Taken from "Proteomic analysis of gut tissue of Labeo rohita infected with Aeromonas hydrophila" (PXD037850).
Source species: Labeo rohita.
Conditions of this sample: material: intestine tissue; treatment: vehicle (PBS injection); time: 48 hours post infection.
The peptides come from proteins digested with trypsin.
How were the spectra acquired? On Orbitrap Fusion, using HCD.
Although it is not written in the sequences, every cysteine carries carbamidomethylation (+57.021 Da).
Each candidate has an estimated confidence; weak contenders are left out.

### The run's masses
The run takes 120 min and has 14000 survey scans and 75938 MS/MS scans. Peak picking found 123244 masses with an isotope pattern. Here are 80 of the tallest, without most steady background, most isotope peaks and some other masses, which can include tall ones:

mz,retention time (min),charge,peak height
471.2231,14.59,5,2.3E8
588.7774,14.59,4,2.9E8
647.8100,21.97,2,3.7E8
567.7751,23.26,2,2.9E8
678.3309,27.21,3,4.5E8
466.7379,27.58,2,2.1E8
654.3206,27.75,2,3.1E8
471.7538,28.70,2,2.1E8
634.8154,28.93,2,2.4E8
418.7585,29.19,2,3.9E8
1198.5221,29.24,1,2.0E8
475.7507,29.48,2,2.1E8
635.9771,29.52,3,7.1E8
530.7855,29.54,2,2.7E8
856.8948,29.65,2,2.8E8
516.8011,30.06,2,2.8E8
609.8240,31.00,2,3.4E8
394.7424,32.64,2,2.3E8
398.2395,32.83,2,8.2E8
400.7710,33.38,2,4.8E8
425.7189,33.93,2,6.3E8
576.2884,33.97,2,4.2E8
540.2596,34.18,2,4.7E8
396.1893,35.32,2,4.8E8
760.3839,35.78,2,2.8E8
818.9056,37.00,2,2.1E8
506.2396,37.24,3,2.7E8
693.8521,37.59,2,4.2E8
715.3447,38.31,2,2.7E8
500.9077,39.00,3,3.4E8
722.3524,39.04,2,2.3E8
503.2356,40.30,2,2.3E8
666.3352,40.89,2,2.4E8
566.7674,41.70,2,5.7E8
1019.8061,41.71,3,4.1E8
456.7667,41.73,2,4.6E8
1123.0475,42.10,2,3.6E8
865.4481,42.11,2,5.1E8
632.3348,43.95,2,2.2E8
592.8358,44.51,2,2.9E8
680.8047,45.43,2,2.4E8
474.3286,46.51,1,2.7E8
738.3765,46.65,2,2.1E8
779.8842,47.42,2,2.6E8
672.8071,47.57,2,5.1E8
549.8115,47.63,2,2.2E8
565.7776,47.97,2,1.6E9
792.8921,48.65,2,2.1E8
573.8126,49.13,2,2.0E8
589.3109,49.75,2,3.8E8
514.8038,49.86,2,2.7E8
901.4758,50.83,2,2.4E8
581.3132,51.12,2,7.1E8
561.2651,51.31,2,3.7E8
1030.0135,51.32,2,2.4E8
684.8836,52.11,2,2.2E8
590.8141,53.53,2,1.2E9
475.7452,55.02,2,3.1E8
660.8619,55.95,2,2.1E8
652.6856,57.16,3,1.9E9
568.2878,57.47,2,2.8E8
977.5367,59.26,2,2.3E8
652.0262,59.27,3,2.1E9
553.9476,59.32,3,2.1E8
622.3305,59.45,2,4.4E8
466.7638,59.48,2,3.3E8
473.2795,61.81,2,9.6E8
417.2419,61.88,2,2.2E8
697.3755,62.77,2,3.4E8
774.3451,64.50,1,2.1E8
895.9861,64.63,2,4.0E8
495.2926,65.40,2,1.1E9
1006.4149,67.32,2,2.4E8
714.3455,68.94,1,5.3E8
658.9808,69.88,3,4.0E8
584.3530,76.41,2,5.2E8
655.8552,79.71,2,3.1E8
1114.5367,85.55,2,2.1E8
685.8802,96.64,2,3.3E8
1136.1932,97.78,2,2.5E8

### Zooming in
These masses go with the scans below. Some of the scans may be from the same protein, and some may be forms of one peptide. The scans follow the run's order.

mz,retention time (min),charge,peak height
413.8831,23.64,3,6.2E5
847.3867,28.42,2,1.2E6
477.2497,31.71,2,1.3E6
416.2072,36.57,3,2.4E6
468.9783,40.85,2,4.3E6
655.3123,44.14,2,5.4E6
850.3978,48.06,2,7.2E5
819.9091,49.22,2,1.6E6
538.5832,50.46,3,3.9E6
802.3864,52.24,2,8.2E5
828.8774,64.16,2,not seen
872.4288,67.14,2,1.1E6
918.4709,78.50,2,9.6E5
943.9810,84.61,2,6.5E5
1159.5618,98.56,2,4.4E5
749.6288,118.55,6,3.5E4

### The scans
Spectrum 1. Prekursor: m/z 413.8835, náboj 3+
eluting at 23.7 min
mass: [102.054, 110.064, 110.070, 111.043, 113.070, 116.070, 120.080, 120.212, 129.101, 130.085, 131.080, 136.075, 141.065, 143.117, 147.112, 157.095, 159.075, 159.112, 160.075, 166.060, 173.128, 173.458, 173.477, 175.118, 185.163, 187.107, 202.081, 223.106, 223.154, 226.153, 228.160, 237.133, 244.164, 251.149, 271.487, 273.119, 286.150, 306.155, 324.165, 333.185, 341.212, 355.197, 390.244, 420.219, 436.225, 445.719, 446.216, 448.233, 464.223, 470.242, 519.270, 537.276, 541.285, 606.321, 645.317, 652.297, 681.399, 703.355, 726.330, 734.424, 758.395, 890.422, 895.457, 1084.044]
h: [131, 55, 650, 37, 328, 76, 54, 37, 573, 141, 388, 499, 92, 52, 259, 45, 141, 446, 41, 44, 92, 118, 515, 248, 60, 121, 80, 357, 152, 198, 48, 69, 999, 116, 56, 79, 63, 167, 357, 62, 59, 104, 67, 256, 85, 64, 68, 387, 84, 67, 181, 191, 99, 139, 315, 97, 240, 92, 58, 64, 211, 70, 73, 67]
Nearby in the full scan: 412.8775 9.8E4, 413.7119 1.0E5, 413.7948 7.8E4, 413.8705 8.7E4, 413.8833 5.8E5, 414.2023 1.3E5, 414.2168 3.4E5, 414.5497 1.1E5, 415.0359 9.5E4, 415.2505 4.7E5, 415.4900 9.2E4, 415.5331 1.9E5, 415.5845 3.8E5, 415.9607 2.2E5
Peak identities: 147.112 y1, 244.164 y2, 187.107 y3^2+, 645.317 y6, 758.395 y7, 895.457 y8, 448.233 y8^2+, 541.285 y10^2+, 159.075 b2, 129.101 y1-H2O, 130.085 y1-NH3, 226.153 y2-H2O, 355.197 y3-H2O, 141.065 b2-H2O, 464.223 b5-H2O, 131.080 a2, 273.119 SNA internal, 306.155 SVH-H2O internal, 324.165 SVH internal, 102.054 imm E, 110.070 imm H
Top candidate: GTSVHISNAEPK
Reliability: 99%
Runners-up: none found
Protein: TAR DNA-binding protein 43 (ROHU_029908, A0A498LTK5)

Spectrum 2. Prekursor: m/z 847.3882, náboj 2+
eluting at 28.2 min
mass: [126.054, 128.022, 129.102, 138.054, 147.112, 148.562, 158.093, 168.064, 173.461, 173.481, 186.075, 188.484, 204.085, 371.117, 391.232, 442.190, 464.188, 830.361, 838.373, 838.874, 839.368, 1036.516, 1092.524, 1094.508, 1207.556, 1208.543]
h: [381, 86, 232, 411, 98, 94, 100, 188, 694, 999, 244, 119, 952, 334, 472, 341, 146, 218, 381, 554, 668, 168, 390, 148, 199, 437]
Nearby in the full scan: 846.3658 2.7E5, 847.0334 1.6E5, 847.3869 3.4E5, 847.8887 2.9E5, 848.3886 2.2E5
Peak identities: none made
Top candidate: no confident match

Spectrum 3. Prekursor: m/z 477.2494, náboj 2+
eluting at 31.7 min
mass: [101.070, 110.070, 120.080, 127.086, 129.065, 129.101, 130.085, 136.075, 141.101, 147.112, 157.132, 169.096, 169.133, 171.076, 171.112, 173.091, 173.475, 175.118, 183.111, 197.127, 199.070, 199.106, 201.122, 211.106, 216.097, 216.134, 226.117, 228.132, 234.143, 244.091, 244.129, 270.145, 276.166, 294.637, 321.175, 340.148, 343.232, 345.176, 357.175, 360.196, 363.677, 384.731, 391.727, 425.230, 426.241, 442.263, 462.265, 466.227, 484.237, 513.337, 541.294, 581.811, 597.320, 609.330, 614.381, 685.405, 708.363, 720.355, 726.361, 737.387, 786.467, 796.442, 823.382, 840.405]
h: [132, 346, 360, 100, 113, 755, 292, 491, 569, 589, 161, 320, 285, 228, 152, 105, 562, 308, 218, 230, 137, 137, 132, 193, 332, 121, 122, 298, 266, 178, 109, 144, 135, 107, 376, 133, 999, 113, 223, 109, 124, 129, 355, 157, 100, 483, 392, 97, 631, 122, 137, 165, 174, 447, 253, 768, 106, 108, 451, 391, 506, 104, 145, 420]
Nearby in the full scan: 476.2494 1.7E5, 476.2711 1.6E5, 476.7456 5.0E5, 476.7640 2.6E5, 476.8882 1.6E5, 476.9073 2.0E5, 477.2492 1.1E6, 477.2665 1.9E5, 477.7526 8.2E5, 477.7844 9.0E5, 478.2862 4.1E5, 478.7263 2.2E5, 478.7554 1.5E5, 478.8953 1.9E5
Peak identities: 147.112 y1, 234.143 y2, 321.175 y3, 484.237 y4, 597.320 y5, 726.361 y6, 840.405 y7, 228.132 b2, 357.175 b3, 720.355 b6, 129.101 y1-H2O, 130.085 y1-NH3, 216.134 y2-H2O, 466.227 y4-H2O, 823.382 y7-NH3, 211.106 b2-NH3, 340.148 b3-NH3, 136.075 imm Y
Top candidate: LNEIYSSK
Reliability: 99%
Runners-up: none found
Protein: Suppressor of tumorigenicity 14-like protein (H4Q32_014273, A0ABQ8LVB8)
Probably co-isolated: APTATAVPVK (2+), giving 169.096 b2, 270.145 b3, 343.232 y3, 513.337 y5, 614.381 y6, 786.467 y8

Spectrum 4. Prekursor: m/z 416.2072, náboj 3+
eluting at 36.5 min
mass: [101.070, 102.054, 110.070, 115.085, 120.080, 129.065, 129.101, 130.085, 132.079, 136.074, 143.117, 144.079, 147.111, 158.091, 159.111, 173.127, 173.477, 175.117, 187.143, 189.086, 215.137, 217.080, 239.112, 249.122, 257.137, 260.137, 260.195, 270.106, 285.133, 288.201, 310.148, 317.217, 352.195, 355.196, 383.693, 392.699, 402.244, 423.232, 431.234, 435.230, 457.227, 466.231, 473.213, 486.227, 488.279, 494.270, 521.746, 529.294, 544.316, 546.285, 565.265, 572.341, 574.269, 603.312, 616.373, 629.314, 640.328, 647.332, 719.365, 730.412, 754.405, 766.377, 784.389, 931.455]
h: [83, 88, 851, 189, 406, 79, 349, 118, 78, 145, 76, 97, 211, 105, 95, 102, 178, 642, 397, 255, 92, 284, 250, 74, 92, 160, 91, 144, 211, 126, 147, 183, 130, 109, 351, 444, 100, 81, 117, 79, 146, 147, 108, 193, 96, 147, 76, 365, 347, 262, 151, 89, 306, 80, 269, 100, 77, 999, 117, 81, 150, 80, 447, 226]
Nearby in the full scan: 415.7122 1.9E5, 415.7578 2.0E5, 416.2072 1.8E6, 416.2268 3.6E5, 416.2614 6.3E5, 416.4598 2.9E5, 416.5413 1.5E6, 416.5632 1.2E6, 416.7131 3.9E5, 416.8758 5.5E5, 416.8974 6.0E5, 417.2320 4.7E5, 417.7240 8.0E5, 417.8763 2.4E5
Peak identities: 175.117 y1, 546.285 y4, 647.332 y5, 784.389 y6, 392.699 y6^2+, 931.455 y7, 466.231 y7^2+, 574.269 y9^2+, 158.091 y1-NH3, 766.377 y6-H2O, 383.693 y6-H2O^2+, 457.227 y7-H2O^2+, 521.746 y8-H2O^2+, 565.265 y9-H2O^2+, 159.111 a2, 189.086 SE-CO internal, 217.080 SE internal, 239.112 HT internal, 257.137 FH-CO internal, 285.133 FH internal, 102.054 imm E, 110.070 imm H, 120.080 imm F
Top candidate: VSEFHTELER
Reliability: 99%
Runners-up: none found
Protein: 26S proteasome non-ATPase regulatory subunit 8 (H4Q32_014270, A0ABQ8LTC4)

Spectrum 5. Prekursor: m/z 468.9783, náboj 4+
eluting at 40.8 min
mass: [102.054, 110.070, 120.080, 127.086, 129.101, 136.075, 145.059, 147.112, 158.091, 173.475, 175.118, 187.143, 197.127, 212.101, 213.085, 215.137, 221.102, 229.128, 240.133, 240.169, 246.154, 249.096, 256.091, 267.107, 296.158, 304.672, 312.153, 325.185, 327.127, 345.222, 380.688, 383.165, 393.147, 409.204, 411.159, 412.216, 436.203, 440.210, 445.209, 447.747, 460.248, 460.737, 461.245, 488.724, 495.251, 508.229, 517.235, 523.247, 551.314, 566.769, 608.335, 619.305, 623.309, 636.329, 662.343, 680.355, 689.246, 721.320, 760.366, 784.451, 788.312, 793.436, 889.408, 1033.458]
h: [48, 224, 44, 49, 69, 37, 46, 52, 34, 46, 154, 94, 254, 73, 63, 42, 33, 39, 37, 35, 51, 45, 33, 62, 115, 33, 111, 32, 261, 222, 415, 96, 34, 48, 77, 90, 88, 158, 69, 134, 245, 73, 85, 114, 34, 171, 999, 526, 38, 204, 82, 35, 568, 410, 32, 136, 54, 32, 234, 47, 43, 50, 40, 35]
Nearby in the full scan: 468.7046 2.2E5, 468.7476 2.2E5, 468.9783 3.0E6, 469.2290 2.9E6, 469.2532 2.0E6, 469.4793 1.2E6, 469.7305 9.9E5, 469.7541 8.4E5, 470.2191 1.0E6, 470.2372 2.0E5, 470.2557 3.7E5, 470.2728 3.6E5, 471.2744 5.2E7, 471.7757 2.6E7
Peak identities: none made
Top candidate: no reliable match

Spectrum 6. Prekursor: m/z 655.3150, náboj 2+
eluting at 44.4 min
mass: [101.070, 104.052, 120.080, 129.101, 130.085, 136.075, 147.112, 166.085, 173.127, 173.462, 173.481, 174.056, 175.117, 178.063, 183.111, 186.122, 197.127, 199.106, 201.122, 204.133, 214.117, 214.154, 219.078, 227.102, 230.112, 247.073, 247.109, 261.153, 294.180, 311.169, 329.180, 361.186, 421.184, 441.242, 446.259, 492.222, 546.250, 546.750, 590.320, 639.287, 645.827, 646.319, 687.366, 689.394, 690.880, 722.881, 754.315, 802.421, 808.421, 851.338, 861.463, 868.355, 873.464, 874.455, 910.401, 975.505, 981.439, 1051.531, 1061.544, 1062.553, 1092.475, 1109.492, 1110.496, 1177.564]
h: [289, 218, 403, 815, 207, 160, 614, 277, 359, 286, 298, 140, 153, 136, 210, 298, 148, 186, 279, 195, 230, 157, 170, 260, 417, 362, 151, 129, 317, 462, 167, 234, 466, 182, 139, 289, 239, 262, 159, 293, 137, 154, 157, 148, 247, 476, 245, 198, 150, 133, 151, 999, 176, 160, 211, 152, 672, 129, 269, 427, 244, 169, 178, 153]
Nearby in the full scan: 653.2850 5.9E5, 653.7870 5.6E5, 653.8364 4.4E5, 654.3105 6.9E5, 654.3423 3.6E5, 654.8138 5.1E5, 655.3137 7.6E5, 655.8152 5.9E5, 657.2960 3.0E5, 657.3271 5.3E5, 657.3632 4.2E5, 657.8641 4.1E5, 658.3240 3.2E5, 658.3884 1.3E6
Peak identities: 147.112 y1, 204.133 y2, 261.153 y3, 421.184 y4, 492.222 y5, 639.287 y6, 754.315 y7, 868.355 y8, 981.439 y9, 1109.492 y10, 201.122 b2, 329.180 b3, 129.101 y1-H2O, 130.085 y1-NH3, 186.122 y2-H2O, 1092.475 y10-NH3, 546.250 y10-H2O^2+, 183.111 b2-H2O, 311.169 b3-H2O, 173.127 a2, 230.112 TQ internal, 101.070 imm Q, 120.080 imm F, 546.750 y10-H2O^2+ iso1, 1110.496 y10 iso1
Top candidate: VTQINDFACGGK
Reliability: 99%
Runners-up: none found
Protein: Suppressor of tumorigenicity 14-like protein (H4Q32_014273, A0ABQ8LVB8)
Probably co-isolated: MDSTANEIEAVK (2+), giving 247.073 b2, 446.259 y4, 802.421 y7, 873.464 y8, 1061.544 y10

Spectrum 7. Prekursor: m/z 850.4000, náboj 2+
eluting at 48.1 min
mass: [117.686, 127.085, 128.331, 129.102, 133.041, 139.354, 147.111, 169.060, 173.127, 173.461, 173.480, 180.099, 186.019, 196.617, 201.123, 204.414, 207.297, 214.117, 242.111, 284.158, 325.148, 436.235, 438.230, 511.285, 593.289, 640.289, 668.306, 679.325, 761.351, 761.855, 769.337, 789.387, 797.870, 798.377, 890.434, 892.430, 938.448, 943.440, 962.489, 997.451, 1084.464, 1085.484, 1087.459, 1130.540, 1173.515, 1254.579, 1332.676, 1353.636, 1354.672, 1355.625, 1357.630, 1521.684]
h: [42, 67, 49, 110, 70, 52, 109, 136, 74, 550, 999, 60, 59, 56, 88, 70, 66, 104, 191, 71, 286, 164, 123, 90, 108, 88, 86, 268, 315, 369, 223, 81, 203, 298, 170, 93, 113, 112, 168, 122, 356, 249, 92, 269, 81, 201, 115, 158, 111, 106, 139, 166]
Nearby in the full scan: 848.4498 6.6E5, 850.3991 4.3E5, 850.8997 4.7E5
Peak identities: none made
Top candidate: unassigned

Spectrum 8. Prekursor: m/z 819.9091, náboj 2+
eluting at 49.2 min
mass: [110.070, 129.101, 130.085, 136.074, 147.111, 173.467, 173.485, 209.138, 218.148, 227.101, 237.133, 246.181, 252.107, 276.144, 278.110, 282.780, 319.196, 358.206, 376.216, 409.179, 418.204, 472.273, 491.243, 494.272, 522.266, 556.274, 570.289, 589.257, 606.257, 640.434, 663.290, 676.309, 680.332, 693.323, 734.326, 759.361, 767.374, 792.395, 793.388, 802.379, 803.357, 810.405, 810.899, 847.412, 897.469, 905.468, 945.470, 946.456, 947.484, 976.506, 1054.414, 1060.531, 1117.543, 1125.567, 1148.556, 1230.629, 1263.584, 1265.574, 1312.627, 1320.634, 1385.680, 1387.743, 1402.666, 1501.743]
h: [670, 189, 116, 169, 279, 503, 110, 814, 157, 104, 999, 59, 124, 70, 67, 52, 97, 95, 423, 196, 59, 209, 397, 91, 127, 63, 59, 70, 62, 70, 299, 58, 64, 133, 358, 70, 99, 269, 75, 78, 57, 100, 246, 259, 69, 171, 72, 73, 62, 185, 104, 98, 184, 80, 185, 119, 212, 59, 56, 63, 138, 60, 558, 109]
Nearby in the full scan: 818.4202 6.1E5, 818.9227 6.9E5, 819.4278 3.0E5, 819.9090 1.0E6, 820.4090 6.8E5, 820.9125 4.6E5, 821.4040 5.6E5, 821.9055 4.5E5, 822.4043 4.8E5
Peak identities: none made
Top candidate: no peptide assigned

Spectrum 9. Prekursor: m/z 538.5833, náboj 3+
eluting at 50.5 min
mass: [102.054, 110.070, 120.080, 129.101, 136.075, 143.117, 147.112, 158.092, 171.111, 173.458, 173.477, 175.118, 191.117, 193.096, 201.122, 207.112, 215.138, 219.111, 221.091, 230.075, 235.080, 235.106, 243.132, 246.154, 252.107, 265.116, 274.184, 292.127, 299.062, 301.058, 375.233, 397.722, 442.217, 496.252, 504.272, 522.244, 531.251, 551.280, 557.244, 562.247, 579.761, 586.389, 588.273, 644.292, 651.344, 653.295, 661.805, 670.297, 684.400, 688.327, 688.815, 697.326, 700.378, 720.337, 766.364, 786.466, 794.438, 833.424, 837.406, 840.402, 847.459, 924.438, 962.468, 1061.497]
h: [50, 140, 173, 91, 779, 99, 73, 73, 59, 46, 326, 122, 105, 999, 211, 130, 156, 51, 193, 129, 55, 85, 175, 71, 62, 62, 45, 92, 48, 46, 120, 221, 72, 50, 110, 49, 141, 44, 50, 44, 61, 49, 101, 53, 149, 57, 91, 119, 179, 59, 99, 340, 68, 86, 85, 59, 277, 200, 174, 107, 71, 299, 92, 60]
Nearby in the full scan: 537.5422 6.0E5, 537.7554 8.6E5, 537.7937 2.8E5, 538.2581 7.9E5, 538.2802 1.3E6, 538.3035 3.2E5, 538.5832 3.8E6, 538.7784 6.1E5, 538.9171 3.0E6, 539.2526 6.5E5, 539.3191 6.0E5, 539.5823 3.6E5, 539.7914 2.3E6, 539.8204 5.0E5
Peak identities: 175.118 y1, 274.184 y2, 375.233 y3, 504.272 y4, 651.344 y5, 766.364 y6, 837.406 y7, 924.438 y8, 1061.497 y9, 531.251 y9^2+, 588.273 y10^2+, 661.805 y11^2+, 697.326 y12^2+, 221.091 b2, 292.127 b3, 158.092 y1-NH3, 522.244 y9-H2O^2+, 579.761 y10-NH3^2+, 653.295 y11-NH3^2+, 688.327 y12-H2O^2+, 688.815 y12-NH3^2+, 193.096 a2, 191.117 AF-CO internal, 201.122 TV internal, 207.112 YA-CO internal, 219.111 AF internal, 235.106 YA internal, 252.107 NH internal, 102.054 imm E, 110.070 imm H, 120.080 imm F, 136.075 imm Y
Top candidate: GYAFNHSADFETVR
Reliability: 99%
Runners-up: none found
Protein: Actin-related 2 (ROHU_019917, A0A498N7G4)

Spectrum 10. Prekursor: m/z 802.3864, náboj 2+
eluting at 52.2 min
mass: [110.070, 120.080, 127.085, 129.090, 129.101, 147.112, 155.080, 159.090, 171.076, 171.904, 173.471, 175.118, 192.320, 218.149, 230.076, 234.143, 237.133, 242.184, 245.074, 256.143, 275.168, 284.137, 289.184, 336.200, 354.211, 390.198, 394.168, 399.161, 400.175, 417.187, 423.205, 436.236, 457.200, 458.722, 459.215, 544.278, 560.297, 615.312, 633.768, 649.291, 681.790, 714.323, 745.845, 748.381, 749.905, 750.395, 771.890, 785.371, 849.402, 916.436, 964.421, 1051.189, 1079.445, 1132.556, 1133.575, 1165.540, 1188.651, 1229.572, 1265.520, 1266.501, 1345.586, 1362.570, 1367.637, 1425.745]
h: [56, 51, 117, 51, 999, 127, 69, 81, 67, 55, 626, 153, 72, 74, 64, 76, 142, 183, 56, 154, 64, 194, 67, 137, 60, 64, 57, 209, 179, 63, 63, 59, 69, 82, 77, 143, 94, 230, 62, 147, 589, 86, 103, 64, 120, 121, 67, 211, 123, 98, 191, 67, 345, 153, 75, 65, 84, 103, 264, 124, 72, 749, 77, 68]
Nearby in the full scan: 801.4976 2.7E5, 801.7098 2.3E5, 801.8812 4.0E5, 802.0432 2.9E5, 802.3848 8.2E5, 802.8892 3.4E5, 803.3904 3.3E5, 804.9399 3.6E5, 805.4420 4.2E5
Peak identities: 147.112 y1, 234.143 y2, 436.236 y4, 714.323 y6, 964.421 y8, 1079.445 y9, 1265.520 y10, 1362.570 y11, 681.790 y11^2+, 242.184 b2, 129.101 y1-H2O, 399.161 PWD internal, 159.090 imm W
Top candidate: LKPWDYSYDTTSK
Reliability: 99%
Runners-up: none found
Protein: Glycogenin-1 (H4Q32_004077, A0ABQ8MY91)

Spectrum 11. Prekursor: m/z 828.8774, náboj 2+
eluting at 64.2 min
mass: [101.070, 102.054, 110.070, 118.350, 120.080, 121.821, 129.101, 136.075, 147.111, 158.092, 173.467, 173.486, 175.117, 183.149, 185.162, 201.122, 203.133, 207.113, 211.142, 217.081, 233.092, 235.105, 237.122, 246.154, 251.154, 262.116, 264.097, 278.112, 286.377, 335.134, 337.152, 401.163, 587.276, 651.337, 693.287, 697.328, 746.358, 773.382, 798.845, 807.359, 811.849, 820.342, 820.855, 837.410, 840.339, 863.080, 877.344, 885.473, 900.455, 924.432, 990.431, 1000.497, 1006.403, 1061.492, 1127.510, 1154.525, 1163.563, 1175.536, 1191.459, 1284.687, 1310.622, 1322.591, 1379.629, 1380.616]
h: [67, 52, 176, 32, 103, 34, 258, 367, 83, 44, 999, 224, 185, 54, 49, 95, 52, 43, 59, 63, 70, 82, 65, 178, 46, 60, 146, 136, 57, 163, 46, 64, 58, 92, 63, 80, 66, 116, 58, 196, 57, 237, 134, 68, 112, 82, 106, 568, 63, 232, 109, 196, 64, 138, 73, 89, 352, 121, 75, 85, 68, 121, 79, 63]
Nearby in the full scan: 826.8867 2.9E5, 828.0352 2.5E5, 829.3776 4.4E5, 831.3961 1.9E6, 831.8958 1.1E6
Compared with scan 9, this peptide measures about 43.01 Da heavier. The peaks in common include scan 9's y1, y5, y7, y8, y9 and y12^2+. Shifted by that mass: scan 9's b2 to 264.097, b3 to 335.134.
Peak identities: 175.117 y1, 651.337 y5, 837.410 y7, 924.432 y8, 1061.492 y9, 1175.536 y10, 1322.591 y11, 697.328 y12^2+, 264.097 b2, 335.134 b3, 820.342 b7, 1006.403 b9, 158.092 y1-NH3, 102.054 imm E, 110.070 imm H, 120.080 imm F, 136.075 imm Y
Top candidate: [+43.0058]-GYAFNHSADFETVR
Reliability: 80%
Runners-up: none found
Protein: Actin-related 2 (ROHU_019917, A0A498N7G4), if the peptide is right

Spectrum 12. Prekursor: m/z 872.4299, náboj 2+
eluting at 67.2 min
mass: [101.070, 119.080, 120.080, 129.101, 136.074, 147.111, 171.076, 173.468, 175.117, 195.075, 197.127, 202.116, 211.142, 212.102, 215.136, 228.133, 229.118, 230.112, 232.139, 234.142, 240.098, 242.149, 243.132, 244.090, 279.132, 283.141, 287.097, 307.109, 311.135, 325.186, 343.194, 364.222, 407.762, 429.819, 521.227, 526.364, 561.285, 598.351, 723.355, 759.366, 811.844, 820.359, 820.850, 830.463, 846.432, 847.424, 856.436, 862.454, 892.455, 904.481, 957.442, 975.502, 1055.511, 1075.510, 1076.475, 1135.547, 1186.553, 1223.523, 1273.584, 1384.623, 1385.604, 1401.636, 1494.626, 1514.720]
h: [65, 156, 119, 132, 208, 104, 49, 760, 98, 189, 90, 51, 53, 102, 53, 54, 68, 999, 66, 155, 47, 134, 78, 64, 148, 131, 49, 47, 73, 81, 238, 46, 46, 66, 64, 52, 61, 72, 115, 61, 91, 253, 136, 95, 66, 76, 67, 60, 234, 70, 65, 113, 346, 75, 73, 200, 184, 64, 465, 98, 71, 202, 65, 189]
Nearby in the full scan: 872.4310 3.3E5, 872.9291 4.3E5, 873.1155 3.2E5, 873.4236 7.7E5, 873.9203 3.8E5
Peak identities: 147.111 y1, 234.142 y2, 892.455 y8, 1055.511 y9, 1186.553 y10, 1273.584 y11, 1401.636 y12, 1514.720 y13, 230.112 b2, 343.194 b3, 129.101 y1-H2O, 1384.623 y12-NH3, 212.102 b2-H2O, 325.186 b3-H2O, 202.116 a2, 197.127 TL-H2O internal, 215.136 TL internal, 242.149 QL internal, 101.070 imm Q, 136.074 imm Y
Top candidate: TQLQSMYSEDTLLSK
Reliability: 99%
Runners-up: none found
Protein: Suppressor of tumorigenicity 14-like protein (H4Q32_014273, A0ABQ8LVB8)

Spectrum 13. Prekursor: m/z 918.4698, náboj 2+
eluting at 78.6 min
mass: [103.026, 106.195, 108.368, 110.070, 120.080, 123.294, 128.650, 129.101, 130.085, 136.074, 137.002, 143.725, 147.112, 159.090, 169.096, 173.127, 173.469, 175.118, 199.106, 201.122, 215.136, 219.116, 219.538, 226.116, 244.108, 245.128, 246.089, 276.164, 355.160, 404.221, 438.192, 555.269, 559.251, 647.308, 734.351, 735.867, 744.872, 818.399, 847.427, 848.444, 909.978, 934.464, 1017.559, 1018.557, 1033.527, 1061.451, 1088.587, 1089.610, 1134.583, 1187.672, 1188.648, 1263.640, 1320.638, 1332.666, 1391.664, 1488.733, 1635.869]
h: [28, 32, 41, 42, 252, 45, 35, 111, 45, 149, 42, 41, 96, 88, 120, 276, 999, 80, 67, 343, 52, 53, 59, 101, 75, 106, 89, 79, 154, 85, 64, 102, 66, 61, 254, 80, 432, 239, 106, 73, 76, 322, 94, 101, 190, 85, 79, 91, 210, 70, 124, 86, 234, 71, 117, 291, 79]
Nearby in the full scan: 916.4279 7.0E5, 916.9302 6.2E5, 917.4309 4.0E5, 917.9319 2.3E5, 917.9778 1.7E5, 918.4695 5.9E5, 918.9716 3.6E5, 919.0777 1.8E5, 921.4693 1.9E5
Peak identities: 175.118 y1, 276.164 y2, 404.221 y4, 647.308 y6, 734.351 y7, 847.427 y8, 934.464 y9, 1033.527 y10, 1134.583 y11, 1263.640 y12, 1320.638 y13, 1391.664 y14, 1488.733 y15, 744.872 y15^2+, 818.399 y16^2+, 201.122 b2, 735.867 y15-H2O^2+, 173.127 a2, 169.096 PA internal, 226.116 PAG internal, 244.108 GW internal, 245.128 FP internal, 355.160 PAGE internal, 555.269 PAGETV internal, 120.080 imm F, 159.090 imm W
Top candidate: TVFPAGETVSISGWGATR
Reliability: 99%
Runners-up: none found
Protein: Suppressor of tumorigenicity 14-like protein (H4Q32_014273, A0ABQ8LVB8)

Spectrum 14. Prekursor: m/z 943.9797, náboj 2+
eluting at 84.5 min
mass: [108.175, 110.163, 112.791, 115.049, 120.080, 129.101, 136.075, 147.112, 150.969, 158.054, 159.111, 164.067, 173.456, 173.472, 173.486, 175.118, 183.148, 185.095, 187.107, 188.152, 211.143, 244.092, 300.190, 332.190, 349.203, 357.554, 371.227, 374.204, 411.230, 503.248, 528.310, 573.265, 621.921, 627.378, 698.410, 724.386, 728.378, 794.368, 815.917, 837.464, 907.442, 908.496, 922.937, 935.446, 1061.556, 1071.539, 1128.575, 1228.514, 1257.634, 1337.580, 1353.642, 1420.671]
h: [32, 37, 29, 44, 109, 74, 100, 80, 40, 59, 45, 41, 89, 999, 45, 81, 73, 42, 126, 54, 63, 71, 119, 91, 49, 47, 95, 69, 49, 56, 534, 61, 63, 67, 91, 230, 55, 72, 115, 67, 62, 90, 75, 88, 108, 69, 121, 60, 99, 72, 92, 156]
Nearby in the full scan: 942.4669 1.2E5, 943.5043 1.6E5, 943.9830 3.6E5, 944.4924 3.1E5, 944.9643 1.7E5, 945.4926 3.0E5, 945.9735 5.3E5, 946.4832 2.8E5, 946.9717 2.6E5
Peak identities: 147.112 y1, 332.190 y3, 528.310 y5, 627.378 y6, 698.410 y7, 1061.556 y10, 187.107 b2, 300.190 b3, 371.227 b4, 129.101 y1-H2O, 159.111 a2, 120.080 imm F, 136.075 imm Y
Top candidate: SVIAYYESEFAVPVGQK
Reliability: 99%
Runners-up: none found
Protein: Suppressor of tumorigenicity 14-like protein (H4Q32_014273, A0ABQ8LVB8)

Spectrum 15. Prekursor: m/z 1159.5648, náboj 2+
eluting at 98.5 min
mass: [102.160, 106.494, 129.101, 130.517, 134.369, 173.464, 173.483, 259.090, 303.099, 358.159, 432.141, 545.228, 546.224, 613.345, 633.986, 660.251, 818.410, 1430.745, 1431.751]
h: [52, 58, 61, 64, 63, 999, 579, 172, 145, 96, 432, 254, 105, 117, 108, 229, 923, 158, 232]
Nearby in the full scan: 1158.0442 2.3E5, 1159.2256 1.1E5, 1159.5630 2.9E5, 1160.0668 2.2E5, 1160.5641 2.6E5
Peak identities: 818.410 y8, 1430.745 y14, 303.099 b2, 432.141 b3, 545.228 b4, 660.251 b5, 129.101 y1-H2O, 259.090 EE internal, 358.159 ELD internal, 1431.751 y14 iso1
Top candidate: [+42.0106]-MEELDVEPSTTLIPGAGFNQK
Reliability: 90%
Runners-up: none found
Protein: Nuclear pore complex protein Nup85 (H4Q32_029313, A0ABQ8MVW5)

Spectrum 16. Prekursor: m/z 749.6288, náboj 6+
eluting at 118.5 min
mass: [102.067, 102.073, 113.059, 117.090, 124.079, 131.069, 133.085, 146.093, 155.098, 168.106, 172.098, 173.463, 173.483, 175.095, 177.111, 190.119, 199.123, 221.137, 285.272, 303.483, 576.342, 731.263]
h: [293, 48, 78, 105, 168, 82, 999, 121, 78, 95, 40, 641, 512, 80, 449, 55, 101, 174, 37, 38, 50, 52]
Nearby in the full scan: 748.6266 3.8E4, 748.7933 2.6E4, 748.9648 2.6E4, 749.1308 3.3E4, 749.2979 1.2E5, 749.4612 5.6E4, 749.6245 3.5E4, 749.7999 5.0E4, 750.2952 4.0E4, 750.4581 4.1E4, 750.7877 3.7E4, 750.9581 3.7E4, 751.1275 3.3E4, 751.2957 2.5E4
Peak identities: none made
Top candidate: unassigned

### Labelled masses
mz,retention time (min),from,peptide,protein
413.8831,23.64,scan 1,GTSVHISNAEPK,TAR DNA-binding protein 43 (A0A498LTK5)
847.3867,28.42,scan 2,unlabelled,-
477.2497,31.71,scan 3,LNEIYSSK,Suppressor of tumorigenicity 14-like protein (A0ABQ8LVB8)
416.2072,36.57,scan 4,VSEFHTELER,26S proteasome non-ATPase regulatory subunit 8 (A0ABQ8LTC4)
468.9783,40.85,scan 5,unlabelled,-
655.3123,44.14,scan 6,VTQINDFACGGK,Suppressor of tumorigenicity 14-like protein (A0ABQ8LVB8)
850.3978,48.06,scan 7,unlabelled,-
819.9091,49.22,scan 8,unlabelled,-
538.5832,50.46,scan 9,GYAFNHSADFETVR,Actin-related 2 (A0A498N7G4)
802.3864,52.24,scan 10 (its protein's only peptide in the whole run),LKPWDYSYDTTSK,Glycogenin-1 (A0ABQ8MY91) (rests on one peptide)
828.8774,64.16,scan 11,[+43.0058]-GYAFNHSADFETVR (uncertain),"Actin-related 2 (A0A498N7G4), if the peptide is right"
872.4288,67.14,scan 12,TQLQSMYSEDTLLSK,Suppressor of tumorigenicity 14-like protein (A0ABQ8LVB8)
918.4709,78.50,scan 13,TVFPAGETVSISGWGATR,Suppressor of tumorigenicity 14-like protein (A0ABQ8LVB8)
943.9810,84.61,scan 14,SVIAYYESEFAVPVGQK,Suppressor of tumorigenicity 14-like protein (A0ABQ8LVB8)
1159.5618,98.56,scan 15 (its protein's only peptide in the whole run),[+42.0106]-MEELDVEPSTTLIPGAGFNQK,Nuclear pore complex protein Nup85 (A0ABQ8MVW5) (rests on one peptide)
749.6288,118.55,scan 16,unlabelled,-

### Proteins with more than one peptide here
- Scans 3, 6, 12, 13 and 14: 5 peptides of Suppressor of tumorigenicity 14-like protein (H4Q32_014273, A0ABQ8LVB8). These scans cover residues 111-125, 139-155, 165-172, 309-320 and 586-603 of its 694 residues.